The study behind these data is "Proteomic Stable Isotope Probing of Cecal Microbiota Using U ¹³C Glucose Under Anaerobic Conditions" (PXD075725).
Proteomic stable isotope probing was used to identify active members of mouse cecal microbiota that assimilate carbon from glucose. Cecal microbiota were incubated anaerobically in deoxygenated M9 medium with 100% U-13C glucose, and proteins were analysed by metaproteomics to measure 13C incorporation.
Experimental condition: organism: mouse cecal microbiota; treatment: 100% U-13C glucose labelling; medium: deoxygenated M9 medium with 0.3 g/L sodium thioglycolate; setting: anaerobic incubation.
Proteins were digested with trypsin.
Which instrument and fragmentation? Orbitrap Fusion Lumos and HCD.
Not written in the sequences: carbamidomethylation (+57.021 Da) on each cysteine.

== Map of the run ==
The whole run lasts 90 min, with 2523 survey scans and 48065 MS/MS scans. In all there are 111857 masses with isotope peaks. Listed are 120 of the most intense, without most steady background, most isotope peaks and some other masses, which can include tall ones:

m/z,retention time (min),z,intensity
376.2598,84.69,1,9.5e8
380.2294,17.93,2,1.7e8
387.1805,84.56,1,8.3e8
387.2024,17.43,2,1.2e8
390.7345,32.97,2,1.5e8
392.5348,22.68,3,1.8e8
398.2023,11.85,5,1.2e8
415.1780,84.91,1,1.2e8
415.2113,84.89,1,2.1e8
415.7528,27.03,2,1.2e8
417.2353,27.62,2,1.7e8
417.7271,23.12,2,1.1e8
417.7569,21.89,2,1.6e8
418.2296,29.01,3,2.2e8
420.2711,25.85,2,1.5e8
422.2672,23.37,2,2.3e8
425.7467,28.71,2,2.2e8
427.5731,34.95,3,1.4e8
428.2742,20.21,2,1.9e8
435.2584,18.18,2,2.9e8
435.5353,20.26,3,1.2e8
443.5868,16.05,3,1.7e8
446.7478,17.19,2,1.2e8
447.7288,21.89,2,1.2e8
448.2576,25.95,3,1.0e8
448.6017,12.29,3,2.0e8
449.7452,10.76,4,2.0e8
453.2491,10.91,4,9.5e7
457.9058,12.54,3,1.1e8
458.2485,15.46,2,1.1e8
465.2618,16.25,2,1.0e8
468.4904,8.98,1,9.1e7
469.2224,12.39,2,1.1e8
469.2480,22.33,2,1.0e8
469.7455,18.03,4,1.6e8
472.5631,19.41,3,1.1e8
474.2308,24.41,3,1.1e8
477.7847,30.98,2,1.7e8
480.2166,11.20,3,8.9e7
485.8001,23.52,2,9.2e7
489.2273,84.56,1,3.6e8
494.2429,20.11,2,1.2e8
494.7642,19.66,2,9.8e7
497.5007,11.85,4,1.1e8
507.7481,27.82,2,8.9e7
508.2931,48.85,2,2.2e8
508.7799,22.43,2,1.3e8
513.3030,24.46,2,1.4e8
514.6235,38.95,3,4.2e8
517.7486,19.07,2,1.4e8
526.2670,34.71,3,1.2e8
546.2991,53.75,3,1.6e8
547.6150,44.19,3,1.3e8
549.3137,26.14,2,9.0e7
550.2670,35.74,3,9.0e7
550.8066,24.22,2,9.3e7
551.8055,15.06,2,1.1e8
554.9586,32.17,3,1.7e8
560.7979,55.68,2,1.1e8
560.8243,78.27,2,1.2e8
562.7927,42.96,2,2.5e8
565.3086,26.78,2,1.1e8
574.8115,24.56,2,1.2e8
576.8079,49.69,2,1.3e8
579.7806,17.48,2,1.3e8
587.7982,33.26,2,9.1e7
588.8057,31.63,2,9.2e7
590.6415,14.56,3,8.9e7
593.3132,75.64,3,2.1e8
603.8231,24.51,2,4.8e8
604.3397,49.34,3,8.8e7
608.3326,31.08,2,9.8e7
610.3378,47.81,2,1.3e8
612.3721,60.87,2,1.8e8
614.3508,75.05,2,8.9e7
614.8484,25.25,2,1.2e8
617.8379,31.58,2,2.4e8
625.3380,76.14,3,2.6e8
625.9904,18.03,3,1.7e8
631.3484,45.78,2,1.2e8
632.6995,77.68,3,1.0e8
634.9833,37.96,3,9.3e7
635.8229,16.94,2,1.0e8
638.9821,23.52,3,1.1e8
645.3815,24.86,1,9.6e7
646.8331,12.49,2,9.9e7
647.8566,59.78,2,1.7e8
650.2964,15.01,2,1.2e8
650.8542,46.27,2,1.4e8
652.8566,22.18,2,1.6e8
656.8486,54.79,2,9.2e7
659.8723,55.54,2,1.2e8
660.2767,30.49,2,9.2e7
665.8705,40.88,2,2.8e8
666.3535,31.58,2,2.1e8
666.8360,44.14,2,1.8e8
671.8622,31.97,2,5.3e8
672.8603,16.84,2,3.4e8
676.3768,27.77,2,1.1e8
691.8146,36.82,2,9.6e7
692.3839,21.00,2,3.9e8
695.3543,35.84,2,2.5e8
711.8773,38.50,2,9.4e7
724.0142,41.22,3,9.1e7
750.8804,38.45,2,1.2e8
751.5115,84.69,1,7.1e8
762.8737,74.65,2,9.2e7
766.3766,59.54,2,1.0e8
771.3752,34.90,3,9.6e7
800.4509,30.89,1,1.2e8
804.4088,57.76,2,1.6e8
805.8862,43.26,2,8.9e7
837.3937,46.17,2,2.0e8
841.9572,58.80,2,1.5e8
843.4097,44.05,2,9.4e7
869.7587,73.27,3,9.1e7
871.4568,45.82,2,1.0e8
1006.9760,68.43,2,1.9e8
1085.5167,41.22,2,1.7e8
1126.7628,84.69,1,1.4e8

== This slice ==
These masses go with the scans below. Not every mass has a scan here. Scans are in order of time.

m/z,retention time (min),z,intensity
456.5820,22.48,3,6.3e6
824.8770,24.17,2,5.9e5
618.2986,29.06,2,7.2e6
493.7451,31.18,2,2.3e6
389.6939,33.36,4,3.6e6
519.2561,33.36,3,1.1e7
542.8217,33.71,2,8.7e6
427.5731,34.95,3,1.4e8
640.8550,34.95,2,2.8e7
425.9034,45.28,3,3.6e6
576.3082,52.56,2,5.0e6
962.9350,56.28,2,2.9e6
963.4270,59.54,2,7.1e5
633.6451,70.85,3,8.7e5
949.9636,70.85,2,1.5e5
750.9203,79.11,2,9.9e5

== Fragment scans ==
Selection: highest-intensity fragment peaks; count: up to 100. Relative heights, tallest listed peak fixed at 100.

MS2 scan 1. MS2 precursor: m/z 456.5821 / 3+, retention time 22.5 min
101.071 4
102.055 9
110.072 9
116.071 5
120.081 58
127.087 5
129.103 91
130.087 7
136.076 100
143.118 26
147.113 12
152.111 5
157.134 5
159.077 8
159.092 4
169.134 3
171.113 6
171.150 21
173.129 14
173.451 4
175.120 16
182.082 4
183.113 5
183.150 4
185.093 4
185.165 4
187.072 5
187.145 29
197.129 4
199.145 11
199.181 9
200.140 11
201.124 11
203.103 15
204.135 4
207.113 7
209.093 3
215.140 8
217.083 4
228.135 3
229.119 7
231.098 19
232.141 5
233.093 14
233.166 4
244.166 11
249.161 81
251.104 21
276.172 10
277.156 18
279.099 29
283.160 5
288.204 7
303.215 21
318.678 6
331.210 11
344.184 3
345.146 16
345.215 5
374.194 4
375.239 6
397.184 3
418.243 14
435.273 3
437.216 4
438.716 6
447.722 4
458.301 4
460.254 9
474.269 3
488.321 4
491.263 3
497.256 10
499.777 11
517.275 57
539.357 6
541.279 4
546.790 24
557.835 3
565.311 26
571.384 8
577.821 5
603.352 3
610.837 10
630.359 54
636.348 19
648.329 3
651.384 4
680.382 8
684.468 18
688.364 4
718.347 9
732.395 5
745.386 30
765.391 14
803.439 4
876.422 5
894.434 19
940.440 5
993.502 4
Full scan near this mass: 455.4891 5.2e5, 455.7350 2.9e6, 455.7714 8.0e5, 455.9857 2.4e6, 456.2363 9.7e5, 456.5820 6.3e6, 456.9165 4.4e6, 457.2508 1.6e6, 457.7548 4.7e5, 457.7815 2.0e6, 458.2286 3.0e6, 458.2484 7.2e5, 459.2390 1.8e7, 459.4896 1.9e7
Fragment annotation:
- 147.113: y1
- 303.215: y2
- 152.111: y2++
- 418.243: y3
- 565.311: y4
- 283.160: y4++
- 636.348: y5
- 318.678: y5++
- 765.391: y6
- 894.434: y7
- 447.722: y7++
- 993.502: y8
- 497.256: y8++
- 546.790: y9++
- 610.837: y10++
- 276.172: b2
- 375.239: b3
- 603.352: b5
- 732.395: b6
- 803.439: b7
- 129.103: y1-H2O
- 130.087: y1-NH3
- 374.194: y6-H2O++
- 876.422: y7-H2O
- 438.716: y7-H2O++
- 102.055: immonium E
- 120.081: immonium F
Candidates:
1) FKVVEEAFDRK: high, 99%

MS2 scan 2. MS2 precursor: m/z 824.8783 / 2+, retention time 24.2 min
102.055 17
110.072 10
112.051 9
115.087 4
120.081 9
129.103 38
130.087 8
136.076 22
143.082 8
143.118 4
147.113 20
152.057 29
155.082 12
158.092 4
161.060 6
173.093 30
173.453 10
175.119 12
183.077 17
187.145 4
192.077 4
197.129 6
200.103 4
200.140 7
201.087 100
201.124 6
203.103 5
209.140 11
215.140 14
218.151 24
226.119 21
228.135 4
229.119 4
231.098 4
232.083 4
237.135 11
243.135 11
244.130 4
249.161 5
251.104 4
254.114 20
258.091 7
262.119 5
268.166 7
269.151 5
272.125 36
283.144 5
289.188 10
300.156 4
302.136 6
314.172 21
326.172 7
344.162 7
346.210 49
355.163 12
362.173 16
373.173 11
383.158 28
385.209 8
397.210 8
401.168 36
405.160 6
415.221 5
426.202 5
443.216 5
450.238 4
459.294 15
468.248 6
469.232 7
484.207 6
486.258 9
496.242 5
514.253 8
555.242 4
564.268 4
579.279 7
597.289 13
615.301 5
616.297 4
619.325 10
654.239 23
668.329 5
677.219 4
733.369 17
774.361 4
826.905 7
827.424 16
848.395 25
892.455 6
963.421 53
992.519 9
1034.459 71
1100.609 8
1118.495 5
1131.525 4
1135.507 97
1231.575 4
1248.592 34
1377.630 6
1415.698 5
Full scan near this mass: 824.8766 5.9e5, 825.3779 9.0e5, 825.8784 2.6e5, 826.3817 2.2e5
Fragment annotation:
- 147.113: y1
- 218.151: y2
- 289.188: y3
- 346.210: y4
- 459.294: y5
- 619.325: y6
- 733.369: y7
- 848.395: y8
- 963.421: y9
- 1034.459: y10
- 1135.507: y11
- 1248.592: y12
- 1377.630: y13
- 201.087: b2
- 272.125: b3
- 401.168: b4
- 514.253: b5
- 615.301: b6
- 129.103: y1-H2O
- 130.087: y1-NH3
- 200.140: y2-H2O
- 201.124: y2-NH3
- 1231.575: y12-NH3
- 183.077: b2-H2O
- 254.114: b3-H2O
- 383.158: b4-H2O
- 496.242: b5-H2O
- 597.289: b6-H2O
- 668.329: b7-H2O
- 102.055: a1
- 173.093: a2
- 244.130: a3
- 373.173: a4
- 486.258: a5
- 115.087: int AA-CO
- 143.082: int AA
- 187.145: int LT-CO
- 197.129: int LT-H2O
- 200.103: int GAA
- 215.140: int LT
- 243.135: int EL
- 314.172: int AEL
- 385.209: int AAEL
- 415.221: int AELT
Candidates:
1) EAAELTADDNCIGAAK: high, 99%

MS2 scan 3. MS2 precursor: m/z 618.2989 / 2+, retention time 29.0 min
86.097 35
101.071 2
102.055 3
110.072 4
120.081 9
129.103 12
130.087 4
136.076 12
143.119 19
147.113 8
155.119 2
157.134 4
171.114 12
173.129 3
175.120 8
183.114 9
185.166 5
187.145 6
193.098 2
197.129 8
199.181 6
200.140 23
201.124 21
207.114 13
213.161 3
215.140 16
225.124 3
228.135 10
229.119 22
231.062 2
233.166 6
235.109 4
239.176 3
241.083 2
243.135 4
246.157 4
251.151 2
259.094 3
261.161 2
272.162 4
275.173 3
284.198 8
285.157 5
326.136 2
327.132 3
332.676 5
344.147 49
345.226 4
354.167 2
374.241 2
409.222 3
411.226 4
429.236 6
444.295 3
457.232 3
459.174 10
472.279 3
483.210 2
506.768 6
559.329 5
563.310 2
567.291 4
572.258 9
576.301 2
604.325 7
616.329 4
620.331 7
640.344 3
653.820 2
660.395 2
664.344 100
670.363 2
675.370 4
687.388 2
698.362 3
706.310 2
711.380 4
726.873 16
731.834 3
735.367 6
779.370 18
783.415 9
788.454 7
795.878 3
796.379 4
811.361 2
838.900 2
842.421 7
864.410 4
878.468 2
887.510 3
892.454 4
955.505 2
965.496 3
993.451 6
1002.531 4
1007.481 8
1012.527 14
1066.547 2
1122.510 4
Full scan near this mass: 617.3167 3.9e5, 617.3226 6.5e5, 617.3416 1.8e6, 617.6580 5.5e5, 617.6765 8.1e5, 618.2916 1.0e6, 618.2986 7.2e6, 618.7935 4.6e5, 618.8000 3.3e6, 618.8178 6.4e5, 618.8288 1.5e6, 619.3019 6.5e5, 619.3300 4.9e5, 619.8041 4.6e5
Fragment annotation:
- 175.120: y1
- 409.222: y3
- 567.291: y5
- 664.344: y6
- 332.676: y6++
- 779.370: y7
- 892.454: y8
- 1007.481: y9
- 1122.510: y10
- 229.119: b2
- 344.147: b3
- 457.232: b4
- 572.258: b5
- 326.136: b3-H2O
- 201.124: a2
- 429.236: a4
- 231.062: int DD
- 459.174: int DDLD
- 86.097: immonium L/I
- 136.076: immonium Y
Candidates:
1) LDDLDPGTAYR: high, 99%
Likely interfering peptide: AYDTVQPIAMK/2 at m/z 618.82, with y1 147.113, b2 235.109, y5 559.329, y6 687.388, y8 887.510, y9 1002.531

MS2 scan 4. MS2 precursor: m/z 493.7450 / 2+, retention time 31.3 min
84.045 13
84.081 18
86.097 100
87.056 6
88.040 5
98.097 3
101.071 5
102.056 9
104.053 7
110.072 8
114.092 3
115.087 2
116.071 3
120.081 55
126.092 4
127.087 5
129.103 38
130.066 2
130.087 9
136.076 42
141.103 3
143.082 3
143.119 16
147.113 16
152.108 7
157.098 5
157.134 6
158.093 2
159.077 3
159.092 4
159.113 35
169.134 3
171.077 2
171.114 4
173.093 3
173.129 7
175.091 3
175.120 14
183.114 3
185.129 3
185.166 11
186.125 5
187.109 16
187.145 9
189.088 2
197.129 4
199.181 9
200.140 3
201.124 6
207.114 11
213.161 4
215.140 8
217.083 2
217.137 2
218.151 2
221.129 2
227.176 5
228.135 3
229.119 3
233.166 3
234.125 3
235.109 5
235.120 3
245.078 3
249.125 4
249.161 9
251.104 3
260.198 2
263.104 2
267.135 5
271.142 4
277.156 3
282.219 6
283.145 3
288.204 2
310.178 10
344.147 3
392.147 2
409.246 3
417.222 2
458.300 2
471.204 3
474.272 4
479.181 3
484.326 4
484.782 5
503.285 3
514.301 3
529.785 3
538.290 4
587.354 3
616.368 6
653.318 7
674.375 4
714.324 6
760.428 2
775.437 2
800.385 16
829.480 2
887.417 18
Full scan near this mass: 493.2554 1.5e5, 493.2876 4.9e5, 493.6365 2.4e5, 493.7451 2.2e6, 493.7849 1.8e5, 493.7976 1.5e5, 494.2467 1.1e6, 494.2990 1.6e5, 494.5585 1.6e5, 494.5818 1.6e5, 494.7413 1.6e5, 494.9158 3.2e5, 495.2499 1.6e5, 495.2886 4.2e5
Fragment annotation:
- 147.113: y1
- 310.178: y2
- 409.246: y3
- 538.290: y4
- 653.318: y5
- 800.385: y6
- 887.417: y7
- 187.109: b2
- 129.103: y1-H2O
- 130.087: y1-NH3
- 159.113: a2
- 344.147: int DEV
- 392.147: int FDE
- 479.181: int SFDE
- 84.045: immonium E-H2O
- 84.081: immonium K-NH3
- 88.040: immonium D
- 102.056: immonium E
- 120.081: immonium F
- 136.076: immonium Y
Candidates:
1) VSFDEVYK: high, 99%

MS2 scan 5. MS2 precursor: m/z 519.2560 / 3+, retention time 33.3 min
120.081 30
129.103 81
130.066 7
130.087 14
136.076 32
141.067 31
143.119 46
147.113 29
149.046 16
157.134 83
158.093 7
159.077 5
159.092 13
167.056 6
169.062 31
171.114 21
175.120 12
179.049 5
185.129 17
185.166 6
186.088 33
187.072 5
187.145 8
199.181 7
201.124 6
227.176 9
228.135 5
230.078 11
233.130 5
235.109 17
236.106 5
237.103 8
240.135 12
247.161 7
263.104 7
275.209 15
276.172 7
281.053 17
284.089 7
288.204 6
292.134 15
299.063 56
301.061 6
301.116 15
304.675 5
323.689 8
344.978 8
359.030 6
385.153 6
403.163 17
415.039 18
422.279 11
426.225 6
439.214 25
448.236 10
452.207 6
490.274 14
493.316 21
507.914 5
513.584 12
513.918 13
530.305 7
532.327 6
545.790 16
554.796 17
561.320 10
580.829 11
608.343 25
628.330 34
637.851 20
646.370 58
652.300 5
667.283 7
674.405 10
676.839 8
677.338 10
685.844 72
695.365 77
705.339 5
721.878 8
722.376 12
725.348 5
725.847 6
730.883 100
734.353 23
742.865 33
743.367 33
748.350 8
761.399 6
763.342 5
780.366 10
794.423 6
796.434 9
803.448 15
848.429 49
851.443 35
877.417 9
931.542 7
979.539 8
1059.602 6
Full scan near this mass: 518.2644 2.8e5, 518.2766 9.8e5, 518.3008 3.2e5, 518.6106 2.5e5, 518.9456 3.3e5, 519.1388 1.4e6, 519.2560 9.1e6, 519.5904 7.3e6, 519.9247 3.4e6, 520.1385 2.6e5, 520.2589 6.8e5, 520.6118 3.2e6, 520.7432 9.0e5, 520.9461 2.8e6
Fragment annotation:
- 147.113: y1
- 275.209: y2
- 422.279: y3
- 493.316: y4
- 247.161: y4++
- 608.343: y5
- 304.675: y5++
- 794.423: y6
- 851.443: y7
- 426.225: y7++
- 979.539: y8
- 490.274: y8++
- 554.796: y9++
- 628.330: y10++
- 685.844: y11++
- 742.865: y12++
- 186.088: b2
- 301.116: b3
- 129.103: y1-H2O
- 130.087: y1-NH3
- 545.790: y9-H2O++
- 676.839: y11-H2O++
- 734.353: y12-NH3++
- 169.062: b2-NH3
- 284.089: b3-NH3
- 158.093: a2
- 513.584: prec-NH3+++
- 120.081: immonium F
- 159.092: immonium W
- 513.918: prec-NH3+++ isotope
- 677.338: y11-H2O++ isotope
- 743.367: y12++ isotope
Candidates:
1) ANDFEKGWDAFKK: high, 99%

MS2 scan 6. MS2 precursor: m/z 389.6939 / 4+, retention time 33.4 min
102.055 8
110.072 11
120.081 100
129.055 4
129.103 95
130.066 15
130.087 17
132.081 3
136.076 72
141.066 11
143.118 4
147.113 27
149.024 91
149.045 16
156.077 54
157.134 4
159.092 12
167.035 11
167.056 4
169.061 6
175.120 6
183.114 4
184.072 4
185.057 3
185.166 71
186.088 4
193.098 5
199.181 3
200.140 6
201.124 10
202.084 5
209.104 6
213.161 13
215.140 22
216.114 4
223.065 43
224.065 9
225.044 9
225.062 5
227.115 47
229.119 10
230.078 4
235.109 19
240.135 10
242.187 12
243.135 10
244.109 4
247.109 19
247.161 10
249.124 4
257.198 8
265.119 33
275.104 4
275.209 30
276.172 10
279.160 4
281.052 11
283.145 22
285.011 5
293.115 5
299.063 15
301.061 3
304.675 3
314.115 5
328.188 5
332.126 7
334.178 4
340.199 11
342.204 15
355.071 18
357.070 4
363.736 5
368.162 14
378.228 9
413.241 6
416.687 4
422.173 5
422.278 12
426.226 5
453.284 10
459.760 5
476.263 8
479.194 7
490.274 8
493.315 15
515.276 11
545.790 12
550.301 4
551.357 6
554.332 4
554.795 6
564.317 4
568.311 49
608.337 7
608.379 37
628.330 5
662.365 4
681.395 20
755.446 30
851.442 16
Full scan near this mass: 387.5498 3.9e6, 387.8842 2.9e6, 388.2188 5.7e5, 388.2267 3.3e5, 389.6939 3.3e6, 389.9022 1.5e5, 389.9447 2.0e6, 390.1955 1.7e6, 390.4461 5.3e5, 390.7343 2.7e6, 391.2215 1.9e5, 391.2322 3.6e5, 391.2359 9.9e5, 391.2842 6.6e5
Same neutral mass as scan 5, at another charge and at about the same time. The peaks in common include that scan's y4++, y5, y5++, y7, y7++, y8++, y9++ and y10++.
Fragment annotation:
- 147.113: y1
- 275.209: y2
- 422.278: y3
- 493.315: y4
- 247.161: y4++
- 608.337: y5
- 304.675: y5++
- 851.442: y7
- 426.226: y7++
- 490.274: y8++
- 554.795: y9++
- 628.330: y10++
- 186.088: b2
- 129.103: y1-H2O
- 130.087: y1-NH3
- 257.198: y2-H2O
- 545.790: y9-H2O++
- 169.061: b2-NH3
- 102.055: immonium E
- 120.081: immonium F
- 159.092: immonium W
Candidates:
1) ANDFEKGWDAFKK: high, 99%

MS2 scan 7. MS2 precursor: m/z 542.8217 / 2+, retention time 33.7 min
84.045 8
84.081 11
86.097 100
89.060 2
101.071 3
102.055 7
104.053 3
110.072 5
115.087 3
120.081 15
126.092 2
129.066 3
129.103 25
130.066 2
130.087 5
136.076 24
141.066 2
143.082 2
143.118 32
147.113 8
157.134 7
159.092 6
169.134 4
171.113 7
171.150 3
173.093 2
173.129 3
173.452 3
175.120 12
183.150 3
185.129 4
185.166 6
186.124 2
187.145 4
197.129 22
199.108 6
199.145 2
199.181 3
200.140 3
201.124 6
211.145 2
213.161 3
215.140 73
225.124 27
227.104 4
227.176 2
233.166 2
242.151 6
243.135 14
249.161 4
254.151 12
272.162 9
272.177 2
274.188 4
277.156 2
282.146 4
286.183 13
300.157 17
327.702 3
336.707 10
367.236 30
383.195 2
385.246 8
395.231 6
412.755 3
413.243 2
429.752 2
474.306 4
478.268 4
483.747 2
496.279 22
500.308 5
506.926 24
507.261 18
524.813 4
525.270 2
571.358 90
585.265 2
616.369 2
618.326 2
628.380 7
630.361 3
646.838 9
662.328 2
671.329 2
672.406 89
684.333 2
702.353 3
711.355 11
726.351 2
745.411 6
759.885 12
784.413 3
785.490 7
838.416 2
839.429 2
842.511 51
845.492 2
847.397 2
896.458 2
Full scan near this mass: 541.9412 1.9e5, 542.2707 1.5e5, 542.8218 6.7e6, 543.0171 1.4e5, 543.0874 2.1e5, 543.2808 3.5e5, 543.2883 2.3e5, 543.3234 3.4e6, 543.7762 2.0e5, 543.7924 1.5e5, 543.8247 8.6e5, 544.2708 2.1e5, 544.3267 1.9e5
Fragment annotation:
- 175.120: y1
- 274.188: y2
- 474.306: y4
- 571.358: y5
- 286.183: y5++
- 672.406: y6
- 336.707: y6++
- 785.490: y7
- 842.511: y8
- 243.135: b2
- 300.157: b3
- 413.243: b4
- 327.702: y6-H2O++
- 412.755: y8-H2O++
- 225.124: b2-H2O
- 282.146: b3-H2O
- 395.231: b4-H2O
- 496.279: b5-H2O
- 102.055: a1
- 215.140: a2
- 272.162: a3
- 385.246: a4
- 143.118: int LG-CO
- 171.113: int LG
- 171.150: int VV-CO
- 173.129: int TV-CO
- 199.108: int TP
- 199.145: int VV
- 201.124: int TV
- 84.045: immonium E-H2O
- 86.097: immonium L/I
Candidates:
1) ELGITPTVVR: high, 99%

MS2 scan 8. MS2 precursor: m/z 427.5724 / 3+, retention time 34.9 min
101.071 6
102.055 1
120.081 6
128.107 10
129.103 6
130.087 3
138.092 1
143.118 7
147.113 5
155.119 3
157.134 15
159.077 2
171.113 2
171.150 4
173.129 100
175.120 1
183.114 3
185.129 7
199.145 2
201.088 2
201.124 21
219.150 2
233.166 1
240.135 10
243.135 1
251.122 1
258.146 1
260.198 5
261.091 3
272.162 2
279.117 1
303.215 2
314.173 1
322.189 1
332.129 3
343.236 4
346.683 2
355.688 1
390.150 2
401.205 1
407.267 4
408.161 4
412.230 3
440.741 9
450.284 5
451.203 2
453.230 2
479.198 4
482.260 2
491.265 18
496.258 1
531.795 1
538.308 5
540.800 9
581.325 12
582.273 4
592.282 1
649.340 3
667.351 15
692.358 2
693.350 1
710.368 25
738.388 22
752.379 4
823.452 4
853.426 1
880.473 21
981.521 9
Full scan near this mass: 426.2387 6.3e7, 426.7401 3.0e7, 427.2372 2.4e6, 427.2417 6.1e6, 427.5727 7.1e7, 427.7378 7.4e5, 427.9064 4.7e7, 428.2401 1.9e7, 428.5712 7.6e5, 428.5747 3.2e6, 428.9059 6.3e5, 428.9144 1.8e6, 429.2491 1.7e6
Fragment annotation:
- 147.113: y1
- 303.215: y2
- 450.284: y3
- 581.325: y4
- 710.368: y5
- 355.688: y5++
- 823.452: y6
- 412.230: y6++
- 880.473: y7
- 440.741: y7++
- 981.521: y8
- 491.265: y8++
- 540.800: y9++
- 201.124: b2
- 129.103: y1-H2O
- 130.087: y1-NH3
- 692.358: y5-H2O
- 346.683: y5-H2O++
- 482.260: y8-H2O++
- 531.795: y9-H2O++
- 183.114: b2-H2O
- 173.129: a2
- 143.118: int GI-CO
- 159.077: int TG
- 171.113: int GI
- 171.150: int VV-CO
- 199.145: int VV
- 240.135: int VTG-H2O
- 243.135: int IE
- 251.122: int MF-CO
- 258.146: int VTG
- 261.091: int EM
- 272.162: int TGI
- 279.117: int MF
- 390.150: int EMF-H2O
- 401.205: int TGIE
- 408.161: int EMF
- 102.055: immonium E
- 120.081: immonium F
Candidates:
1) TVVTGIEMFRK: high, 99%
Likely interfering peptide: LAEMFIK/2 at m/z 426.24, with b2 185.129, y2 260.198, b3 314.173, y3 407.267, y4 538.308, b5 592.282, y5 667.351, y6 738.388

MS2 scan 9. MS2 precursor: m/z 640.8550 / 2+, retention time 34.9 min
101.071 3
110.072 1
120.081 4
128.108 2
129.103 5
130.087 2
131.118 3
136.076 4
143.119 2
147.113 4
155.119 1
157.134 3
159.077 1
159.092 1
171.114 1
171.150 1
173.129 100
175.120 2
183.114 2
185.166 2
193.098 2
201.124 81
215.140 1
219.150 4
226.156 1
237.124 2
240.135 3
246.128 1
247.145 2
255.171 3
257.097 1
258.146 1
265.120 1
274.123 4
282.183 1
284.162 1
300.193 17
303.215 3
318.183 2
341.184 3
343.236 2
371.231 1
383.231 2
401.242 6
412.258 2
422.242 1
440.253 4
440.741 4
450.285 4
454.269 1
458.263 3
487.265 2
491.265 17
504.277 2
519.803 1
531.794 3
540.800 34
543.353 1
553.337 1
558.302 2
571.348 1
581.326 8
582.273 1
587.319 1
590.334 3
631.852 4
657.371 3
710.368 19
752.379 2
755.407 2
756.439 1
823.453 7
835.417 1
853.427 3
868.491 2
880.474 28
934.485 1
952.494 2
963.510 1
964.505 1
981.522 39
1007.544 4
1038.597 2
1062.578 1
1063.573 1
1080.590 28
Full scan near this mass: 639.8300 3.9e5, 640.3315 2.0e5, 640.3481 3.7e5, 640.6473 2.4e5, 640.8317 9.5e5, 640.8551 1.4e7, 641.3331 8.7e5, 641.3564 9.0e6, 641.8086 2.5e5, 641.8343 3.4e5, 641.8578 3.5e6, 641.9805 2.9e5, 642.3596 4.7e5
Same neutral mass as scan 8, in a different charge state and at about the same time. The peaks in common include that scan's y4, y5, y6, y7, y7++, y8, y8++ and y9++.
Fragment annotation:
- 147.113: y1
- 303.215: y2
- 450.285: y3
- 581.326: y4
- 710.368: y5
- 823.453: y6
- 880.474: y7
- 440.741: y7++
- 981.522: y8
- 491.265: y8++
- 1080.590: y9
- 540.800: y9++
- 590.334: y10++
- 201.124: b2
- 300.193: b3
- 401.242: b4
- 458.263: b5
- 571.348: b6
- 129.103: y1-H2O
- 130.087: y1-NH3
- 963.510: y8-H2O
- 964.505: y8-NH3
- 1062.578: y9-H2O
- 1063.573: y9-NH3
- 531.794: y9-H2O++
- 183.114: b2-H2O
- 282.183: b3-H2O
- 383.231: b4-H2O
- 440.253: b5-H2O
- 553.337: b6-H2O
- 173.129: a2
- 543.353: a6
- 631.852: prec-H2O++
- 143.119: int GI-CO
- 159.077: int TG
- 171.114: int GI
- 240.135: int VTG-H2O
- 258.146: int VTG
- 371.231: int VTGI
- 120.081: immonium F
Candidates:
1) TVVTGIEMFRK: high, 99%

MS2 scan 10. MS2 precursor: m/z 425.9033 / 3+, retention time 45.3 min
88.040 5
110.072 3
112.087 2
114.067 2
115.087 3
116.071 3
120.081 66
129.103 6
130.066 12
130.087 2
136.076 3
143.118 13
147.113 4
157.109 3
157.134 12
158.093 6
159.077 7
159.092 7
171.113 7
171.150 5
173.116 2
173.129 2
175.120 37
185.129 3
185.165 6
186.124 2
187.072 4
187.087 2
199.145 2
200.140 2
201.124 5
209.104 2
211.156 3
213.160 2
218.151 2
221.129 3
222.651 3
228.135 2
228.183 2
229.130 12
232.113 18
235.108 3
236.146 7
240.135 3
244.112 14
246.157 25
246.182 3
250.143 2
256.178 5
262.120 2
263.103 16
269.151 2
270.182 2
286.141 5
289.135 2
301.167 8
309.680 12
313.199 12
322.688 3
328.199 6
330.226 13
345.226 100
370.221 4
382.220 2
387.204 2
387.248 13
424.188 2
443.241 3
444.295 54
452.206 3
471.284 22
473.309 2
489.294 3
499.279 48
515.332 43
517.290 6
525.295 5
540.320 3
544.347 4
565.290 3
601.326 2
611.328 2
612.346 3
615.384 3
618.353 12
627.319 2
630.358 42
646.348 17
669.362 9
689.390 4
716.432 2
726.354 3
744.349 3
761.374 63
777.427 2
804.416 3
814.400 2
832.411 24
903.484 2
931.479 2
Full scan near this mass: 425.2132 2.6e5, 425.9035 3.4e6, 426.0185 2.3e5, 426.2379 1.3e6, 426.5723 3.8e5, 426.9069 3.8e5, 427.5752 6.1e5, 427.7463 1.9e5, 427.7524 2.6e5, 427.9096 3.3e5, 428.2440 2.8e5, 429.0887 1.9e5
Fragment annotation:
- 175.120: y1
- 246.157: y2
- 345.226: y3
- 173.116: y3++
- 444.295: y4
- 222.651: y4++
- 515.332: y5
- 630.358: y6
- 777.427: y7
- 256.178: b2
- 313.199: b3
- 499.279: b4
- 250.143: b4++
- 646.348: b5
- 761.374: b6
- 832.411: b7
- 931.479: b8
- 157.109: y1-H2O
- 158.093: y1-NH3
- 229.130: y2-NH3
- 328.199: y3-NH3
- 612.346: y6-H2O
- 744.349: b6-NH3
- 814.400: b7-H2O
- 228.183: a2
- 471.284: a4
- 618.353: a5
- 804.416: a7
- 903.484: a8
- 143.118: int AV-CO
- 159.077: int DA-CO
- 171.113: int AV
- 171.150: int VV-CO
- 187.072: int DA
- 199.145: int VV
- 235.108: int FD-CO
- 263.103: int FD
- 270.182: int AVV
- 286.141: int DAV
- 88.040: immonium D
- 112.087: immonium R-NH3
- 120.081: immonium F
- 159.092: immonium W
Candidates:
1) RVGWFDAVVAR: high, 99%

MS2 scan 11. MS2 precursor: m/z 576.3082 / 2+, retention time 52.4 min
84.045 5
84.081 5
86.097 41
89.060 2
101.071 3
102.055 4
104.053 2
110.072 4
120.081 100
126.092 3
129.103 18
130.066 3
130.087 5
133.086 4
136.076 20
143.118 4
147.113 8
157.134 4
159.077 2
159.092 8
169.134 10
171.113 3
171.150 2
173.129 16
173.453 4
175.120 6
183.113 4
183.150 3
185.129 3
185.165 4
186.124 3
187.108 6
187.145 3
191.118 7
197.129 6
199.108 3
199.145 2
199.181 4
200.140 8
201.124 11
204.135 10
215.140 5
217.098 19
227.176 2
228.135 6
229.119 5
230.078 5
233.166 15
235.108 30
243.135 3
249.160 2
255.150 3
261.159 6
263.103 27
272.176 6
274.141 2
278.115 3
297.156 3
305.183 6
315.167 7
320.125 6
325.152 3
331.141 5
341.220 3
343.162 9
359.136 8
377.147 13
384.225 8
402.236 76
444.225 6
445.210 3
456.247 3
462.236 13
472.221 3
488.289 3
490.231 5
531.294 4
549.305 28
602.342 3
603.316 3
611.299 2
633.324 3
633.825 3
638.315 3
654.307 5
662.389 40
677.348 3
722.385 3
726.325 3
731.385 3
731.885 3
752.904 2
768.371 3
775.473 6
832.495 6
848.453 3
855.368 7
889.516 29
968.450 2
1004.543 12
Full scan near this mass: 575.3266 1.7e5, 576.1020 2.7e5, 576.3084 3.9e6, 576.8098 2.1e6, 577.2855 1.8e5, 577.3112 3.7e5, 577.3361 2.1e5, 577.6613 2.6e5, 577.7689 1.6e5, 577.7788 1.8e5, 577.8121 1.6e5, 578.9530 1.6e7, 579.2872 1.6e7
Fragment annotation:
- 147.113: y1
- 204.135: y2
- 305.183: y3
- 402.236: y4
- 549.305: y5
- 662.389: y6
- 775.473: y7
- 832.495: y8
- 889.516: y9
- 1004.543: y10
- 263.103: b2
- 320.125: b3
- 377.147: b4
- 490.231: b5
- 603.316: b6
- 129.103: y1-H2O
- 130.087: y1-NH3
- 186.124: y2-H2O
- 187.108: y2-NH3
- 384.225: y4-H2O
- 531.294: y5-H2O
- 359.136: b4-H2O
- 472.221: b5-H2O
- 235.108: a2
- 462.236: a5
- 143.118: int GI-CO
- 159.077: int TG
- 171.113: int GI
- 199.108: int PT
- 199.181: int IL-CO
- 227.176: int IL
- 228.135: int GGI
- 230.078: int DGG
- 233.166: int LF-CO
- 261.159: int LF
- 341.220: int GGIL
- 343.162: int DGGI
- 84.081: immonium K-NH3
- 86.097: immonium L/I
- 120.081: immonium F
Candidates:
1) FDGGILFPTGK: high, 99%

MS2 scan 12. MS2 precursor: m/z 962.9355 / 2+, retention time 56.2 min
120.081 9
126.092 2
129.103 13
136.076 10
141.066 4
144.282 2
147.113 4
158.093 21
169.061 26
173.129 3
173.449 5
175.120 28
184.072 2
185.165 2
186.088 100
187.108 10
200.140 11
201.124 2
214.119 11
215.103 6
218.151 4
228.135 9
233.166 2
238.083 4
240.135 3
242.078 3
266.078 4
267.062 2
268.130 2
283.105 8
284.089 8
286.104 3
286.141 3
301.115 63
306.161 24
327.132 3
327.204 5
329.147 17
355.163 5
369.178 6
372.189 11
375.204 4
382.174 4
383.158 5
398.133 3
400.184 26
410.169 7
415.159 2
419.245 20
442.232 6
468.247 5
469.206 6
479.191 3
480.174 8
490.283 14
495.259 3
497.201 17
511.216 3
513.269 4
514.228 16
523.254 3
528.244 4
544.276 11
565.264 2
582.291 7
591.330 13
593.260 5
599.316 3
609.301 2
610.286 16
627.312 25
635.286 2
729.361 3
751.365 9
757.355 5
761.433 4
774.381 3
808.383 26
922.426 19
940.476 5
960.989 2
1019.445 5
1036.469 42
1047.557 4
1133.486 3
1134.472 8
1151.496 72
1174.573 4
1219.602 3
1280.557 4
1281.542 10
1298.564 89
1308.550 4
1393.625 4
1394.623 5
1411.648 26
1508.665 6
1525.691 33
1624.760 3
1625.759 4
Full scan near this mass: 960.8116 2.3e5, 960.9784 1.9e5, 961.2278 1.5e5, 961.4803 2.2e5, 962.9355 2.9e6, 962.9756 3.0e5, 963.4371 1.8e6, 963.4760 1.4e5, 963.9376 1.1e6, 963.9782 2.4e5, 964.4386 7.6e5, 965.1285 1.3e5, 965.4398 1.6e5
Fragment annotation:
- 175.120: y1
- 306.161: y2
- 419.245: y3
- 490.283: y4
- 591.330: y5
- 751.365: y6
- 808.383: y7
- 922.426: y8
- 1036.469: y9
- 1151.496: y10
- 1298.564: y11
- 1411.648: y12
- 1525.691: y13
- 1624.760: y14
- 186.088: b2
- 301.115: b3
- 400.184: b4
- 514.228: b5
- 627.312: b6
- 774.381: b7
- 1019.445: y9-NH3
- 1133.486: y10-H2O
- 1134.472: y10-NH3
- 1280.557: y11-H2O
- 1281.542: y11-NH3
- 1394.623: y12-NH3
- 1508.665: y13-NH3
- 169.061: b2-NH3
- 283.105: b3-H2O
- 284.089: b3-NH3
- 382.174: b4-H2O
- 383.158: b4-NH3
- 497.201: b5-NH3
- 609.301: b6-H2O
- 610.286: b6-NH3
- 757.355: b7-NH3
- 158.093: a2
- 372.189: a4
- 599.316: a6
- 187.108: int DV-CO
- 200.140: int NL-CO
- 214.119: int VN
- 215.103: int DV
- 228.135: int NL
- 286.141: int ADV
- 327.204: int VNL
- 329.147: int DVN
- 375.204: int NLF
- 442.232: int DVNL
- 120.081: immonium F
- 1625.759: y14 isotope
Candidates:
1) NADVNLFDNNGCTALMR: high, 99%

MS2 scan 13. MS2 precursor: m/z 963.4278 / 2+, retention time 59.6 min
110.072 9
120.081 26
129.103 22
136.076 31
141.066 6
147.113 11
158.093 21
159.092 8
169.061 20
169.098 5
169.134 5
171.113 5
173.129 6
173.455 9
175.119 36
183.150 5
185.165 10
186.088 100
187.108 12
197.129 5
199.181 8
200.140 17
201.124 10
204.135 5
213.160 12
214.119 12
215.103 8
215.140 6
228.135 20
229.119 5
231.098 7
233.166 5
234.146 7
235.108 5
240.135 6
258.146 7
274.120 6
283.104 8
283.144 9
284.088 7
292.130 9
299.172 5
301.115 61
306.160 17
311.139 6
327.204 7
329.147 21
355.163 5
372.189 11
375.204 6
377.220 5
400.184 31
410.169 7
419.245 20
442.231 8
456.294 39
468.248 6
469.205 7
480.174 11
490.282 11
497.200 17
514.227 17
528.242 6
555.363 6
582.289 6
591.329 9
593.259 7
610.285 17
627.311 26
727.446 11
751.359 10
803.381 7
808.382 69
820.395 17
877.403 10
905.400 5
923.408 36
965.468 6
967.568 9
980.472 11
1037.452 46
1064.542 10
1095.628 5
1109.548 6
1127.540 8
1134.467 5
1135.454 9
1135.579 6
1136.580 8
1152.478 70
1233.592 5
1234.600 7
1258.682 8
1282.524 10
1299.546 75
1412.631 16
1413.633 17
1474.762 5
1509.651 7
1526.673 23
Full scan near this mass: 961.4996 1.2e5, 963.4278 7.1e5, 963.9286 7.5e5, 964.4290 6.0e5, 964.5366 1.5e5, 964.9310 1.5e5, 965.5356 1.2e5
Relative to scan 12, the neutral mass is about 0.98 Da heavier. The peaks in common include that scan's b6, y1, y2, y3, y4, y5, y6 and y7. Moved by the same mass: scan 12's y8 to 923.408, y9 to 1037.452, y10 to 1152.478, y11 to 1299.546, y12 to 1412.631.
Fragment annotation:
- 175.119: y1
- 306.160: y2
- 419.245: y3
- 490.282: y4
- 591.329: y5
- 751.359: y6
- 808.382: y7
- 923.408: y8
- 1037.452: y9
- 1152.478: y10
- 1299.546: y11
- 1412.631: y12
- 1526.673: y13
- 186.088: b2
- 301.115: b3
- 400.184: b4
- 514.227: b5
- 627.311: b6
- 905.400: y8-H2O
- 1134.467: y10-H2O
- 1135.454: y10-NH3
- 1282.524: y11-NH3
- 1509.651: y13-NH3
- 169.061: b2-NH3
- 283.104: b3-H2O
- 284.088: b3-NH3
- 497.200: b5-NH3
- 610.285: b6-NH3
- 158.093: a2
- 372.189: a4
- 187.108: int DV-CO
- 200.140: int NL-CO
- 214.119: int VN
- 215.103: int DV
- 228.135: int NL
- 327.204: int VNL
- 329.147: int DVN
- 375.204: int NLF
- 442.231: int DVNL
- 120.081: immonium F
- 1413.633: y12 isotope
Candidates:
1) NADVNLFDNN[Deamidated]GCTALMR: high, 98%

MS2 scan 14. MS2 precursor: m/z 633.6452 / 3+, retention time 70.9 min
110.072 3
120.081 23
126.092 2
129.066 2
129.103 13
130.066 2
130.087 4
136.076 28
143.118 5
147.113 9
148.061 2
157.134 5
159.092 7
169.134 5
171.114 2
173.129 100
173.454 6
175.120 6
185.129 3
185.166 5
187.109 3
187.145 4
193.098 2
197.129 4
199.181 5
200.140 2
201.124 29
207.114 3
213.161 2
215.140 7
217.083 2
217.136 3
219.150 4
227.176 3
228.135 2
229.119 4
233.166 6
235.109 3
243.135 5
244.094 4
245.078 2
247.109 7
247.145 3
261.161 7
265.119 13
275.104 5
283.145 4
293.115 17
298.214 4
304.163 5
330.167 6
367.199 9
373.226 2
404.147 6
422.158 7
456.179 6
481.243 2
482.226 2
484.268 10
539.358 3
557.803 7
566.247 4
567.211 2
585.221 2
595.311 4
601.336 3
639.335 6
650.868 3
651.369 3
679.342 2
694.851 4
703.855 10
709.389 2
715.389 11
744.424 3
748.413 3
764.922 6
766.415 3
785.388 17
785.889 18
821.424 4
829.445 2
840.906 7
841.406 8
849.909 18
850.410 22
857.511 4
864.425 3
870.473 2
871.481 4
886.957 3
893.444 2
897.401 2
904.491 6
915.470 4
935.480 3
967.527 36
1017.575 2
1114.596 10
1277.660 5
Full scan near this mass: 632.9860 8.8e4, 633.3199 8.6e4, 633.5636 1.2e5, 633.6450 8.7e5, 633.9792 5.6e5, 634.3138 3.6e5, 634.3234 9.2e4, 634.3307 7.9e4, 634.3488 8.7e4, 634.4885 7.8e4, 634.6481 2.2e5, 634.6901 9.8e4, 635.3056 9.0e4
Fragment annotation:
- 147.113: y1
- 367.199: y3
- 482.226: y4
- 595.311: y5
- 870.473: y7
- 967.527: y8
- 484.268: y8++
- 1114.596: y9
- 557.803: y9++
- 1277.660: y10
- 639.335: y10++
- 703.855: y11++
- 785.388: y12++
- 849.909: y13++
- 201.124: b2
- 330.167: b3
- 129.103: y1-H2O
- 130.087: y1-NH3
- 694.851: y11-H2O++
- 840.906: y13-H2O++
- 173.129: a2
- 215.140: int LE-CO
- 229.119: int LD
- 243.135: int LE
- 265.119: int EY-CO
- 275.104: int EY-H2O
- 293.115: int EY
- 373.226: int PFK
- 404.147: int EYE-H2O
- 422.158: int EYE
- 456.179: int YEY
- 585.221: int EYEY
- 601.336: int PFKLD
- 120.081: immonium F
- 136.076: immonium Y
- 785.889: y12++ isotope
- 841.406: y13-H2O++ isotope
- 850.410: y13++ isotope
Candidates:
1) SLEYEYFPFKLDGYK: high, 99%

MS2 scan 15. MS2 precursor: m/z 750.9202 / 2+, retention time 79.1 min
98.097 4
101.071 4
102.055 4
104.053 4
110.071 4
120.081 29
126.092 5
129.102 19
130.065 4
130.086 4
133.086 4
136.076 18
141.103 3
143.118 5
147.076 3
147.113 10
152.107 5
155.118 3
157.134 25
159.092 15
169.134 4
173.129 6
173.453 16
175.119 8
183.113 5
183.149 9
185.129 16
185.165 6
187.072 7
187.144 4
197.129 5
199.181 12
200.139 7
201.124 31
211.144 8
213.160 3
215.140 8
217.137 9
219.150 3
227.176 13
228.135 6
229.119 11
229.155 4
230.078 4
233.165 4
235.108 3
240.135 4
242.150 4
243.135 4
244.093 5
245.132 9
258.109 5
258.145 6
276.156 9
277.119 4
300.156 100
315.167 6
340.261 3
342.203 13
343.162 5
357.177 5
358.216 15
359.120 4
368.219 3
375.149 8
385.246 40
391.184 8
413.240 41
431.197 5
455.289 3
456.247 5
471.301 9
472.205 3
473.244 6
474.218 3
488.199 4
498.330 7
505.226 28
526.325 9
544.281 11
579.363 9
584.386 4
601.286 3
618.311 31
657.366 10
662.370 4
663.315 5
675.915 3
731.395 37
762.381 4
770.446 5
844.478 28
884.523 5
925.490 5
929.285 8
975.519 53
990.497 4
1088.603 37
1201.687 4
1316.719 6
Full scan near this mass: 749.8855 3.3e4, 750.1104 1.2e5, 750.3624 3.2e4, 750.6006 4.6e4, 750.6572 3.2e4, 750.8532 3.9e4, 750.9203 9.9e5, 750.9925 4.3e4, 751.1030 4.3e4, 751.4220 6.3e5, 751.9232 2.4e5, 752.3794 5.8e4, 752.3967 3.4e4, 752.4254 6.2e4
Fragment annotation:
- 147.113: y1
- 276.156: y2
- 391.184: y3
- 505.226: y4
- 618.311: y5
- 731.395: y6
- 844.478: y7
- 975.519: y8
- 1088.603: y9
- 1201.687: y10
- 1316.719: y11
- 185.129: b2
- 300.156: b3
- 413.240: b4
- 526.325: b5
- 657.366: b6
- 770.446: b7
- 129.102: y1-H2O
- 130.086: y1-NH3
- 258.145: y2-H2O
- 488.199: y4-NH3
- 601.286: y5-NH3
- 157.134: a2
- 385.246: a4
- 498.330: a5
- 187.072: int AD
- 199.181: int II-CO
- 200.139: int IN-CO
- 201.124: int DI-CO
- 217.137: int IM-CO
- 227.176: int II
- 228.135: int IN
- 229.119: int DI
- 230.078: int ND
- 245.132: int IM
- 340.261: int ILI
- 342.203: int DII
- 343.162: int IND
- 358.216: int IIM
- 359.120: int NDE
- 456.247: int LIND
- 471.301: int IIMI
- 472.205: int INDE
- 473.244: int DIIM
- 102.055: immonium E
- 104.053: immonium M
Candidates:
1) LADIIMILINDEK: high, 99%

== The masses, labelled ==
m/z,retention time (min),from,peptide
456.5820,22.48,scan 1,FKVVEEAFDRK
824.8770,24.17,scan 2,EAAELTADDNCIGAAK
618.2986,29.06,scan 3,LDDLDPGTAYR
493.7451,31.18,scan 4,VSFDEVYK
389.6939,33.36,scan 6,ANDFEKGWDAFKK
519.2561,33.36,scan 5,ANDFEKGWDAFKK
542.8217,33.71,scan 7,ELGITPTVVR
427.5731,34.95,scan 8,TVVTGIEMFRK
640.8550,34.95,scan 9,TVVTGIEMFRK
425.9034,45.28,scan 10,RVGWFDAVVAR
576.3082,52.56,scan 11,FDGGILFPTGK
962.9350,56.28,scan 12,NADVNLFDNNGCTALMR
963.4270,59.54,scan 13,NADVNLFDNN[Deamidated]GCTALMR
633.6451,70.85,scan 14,SLEYEYFPFKLDGYK
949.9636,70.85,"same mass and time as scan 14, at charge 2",SLEYEYFPFKLDGYK
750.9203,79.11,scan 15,LADIIMILINDEK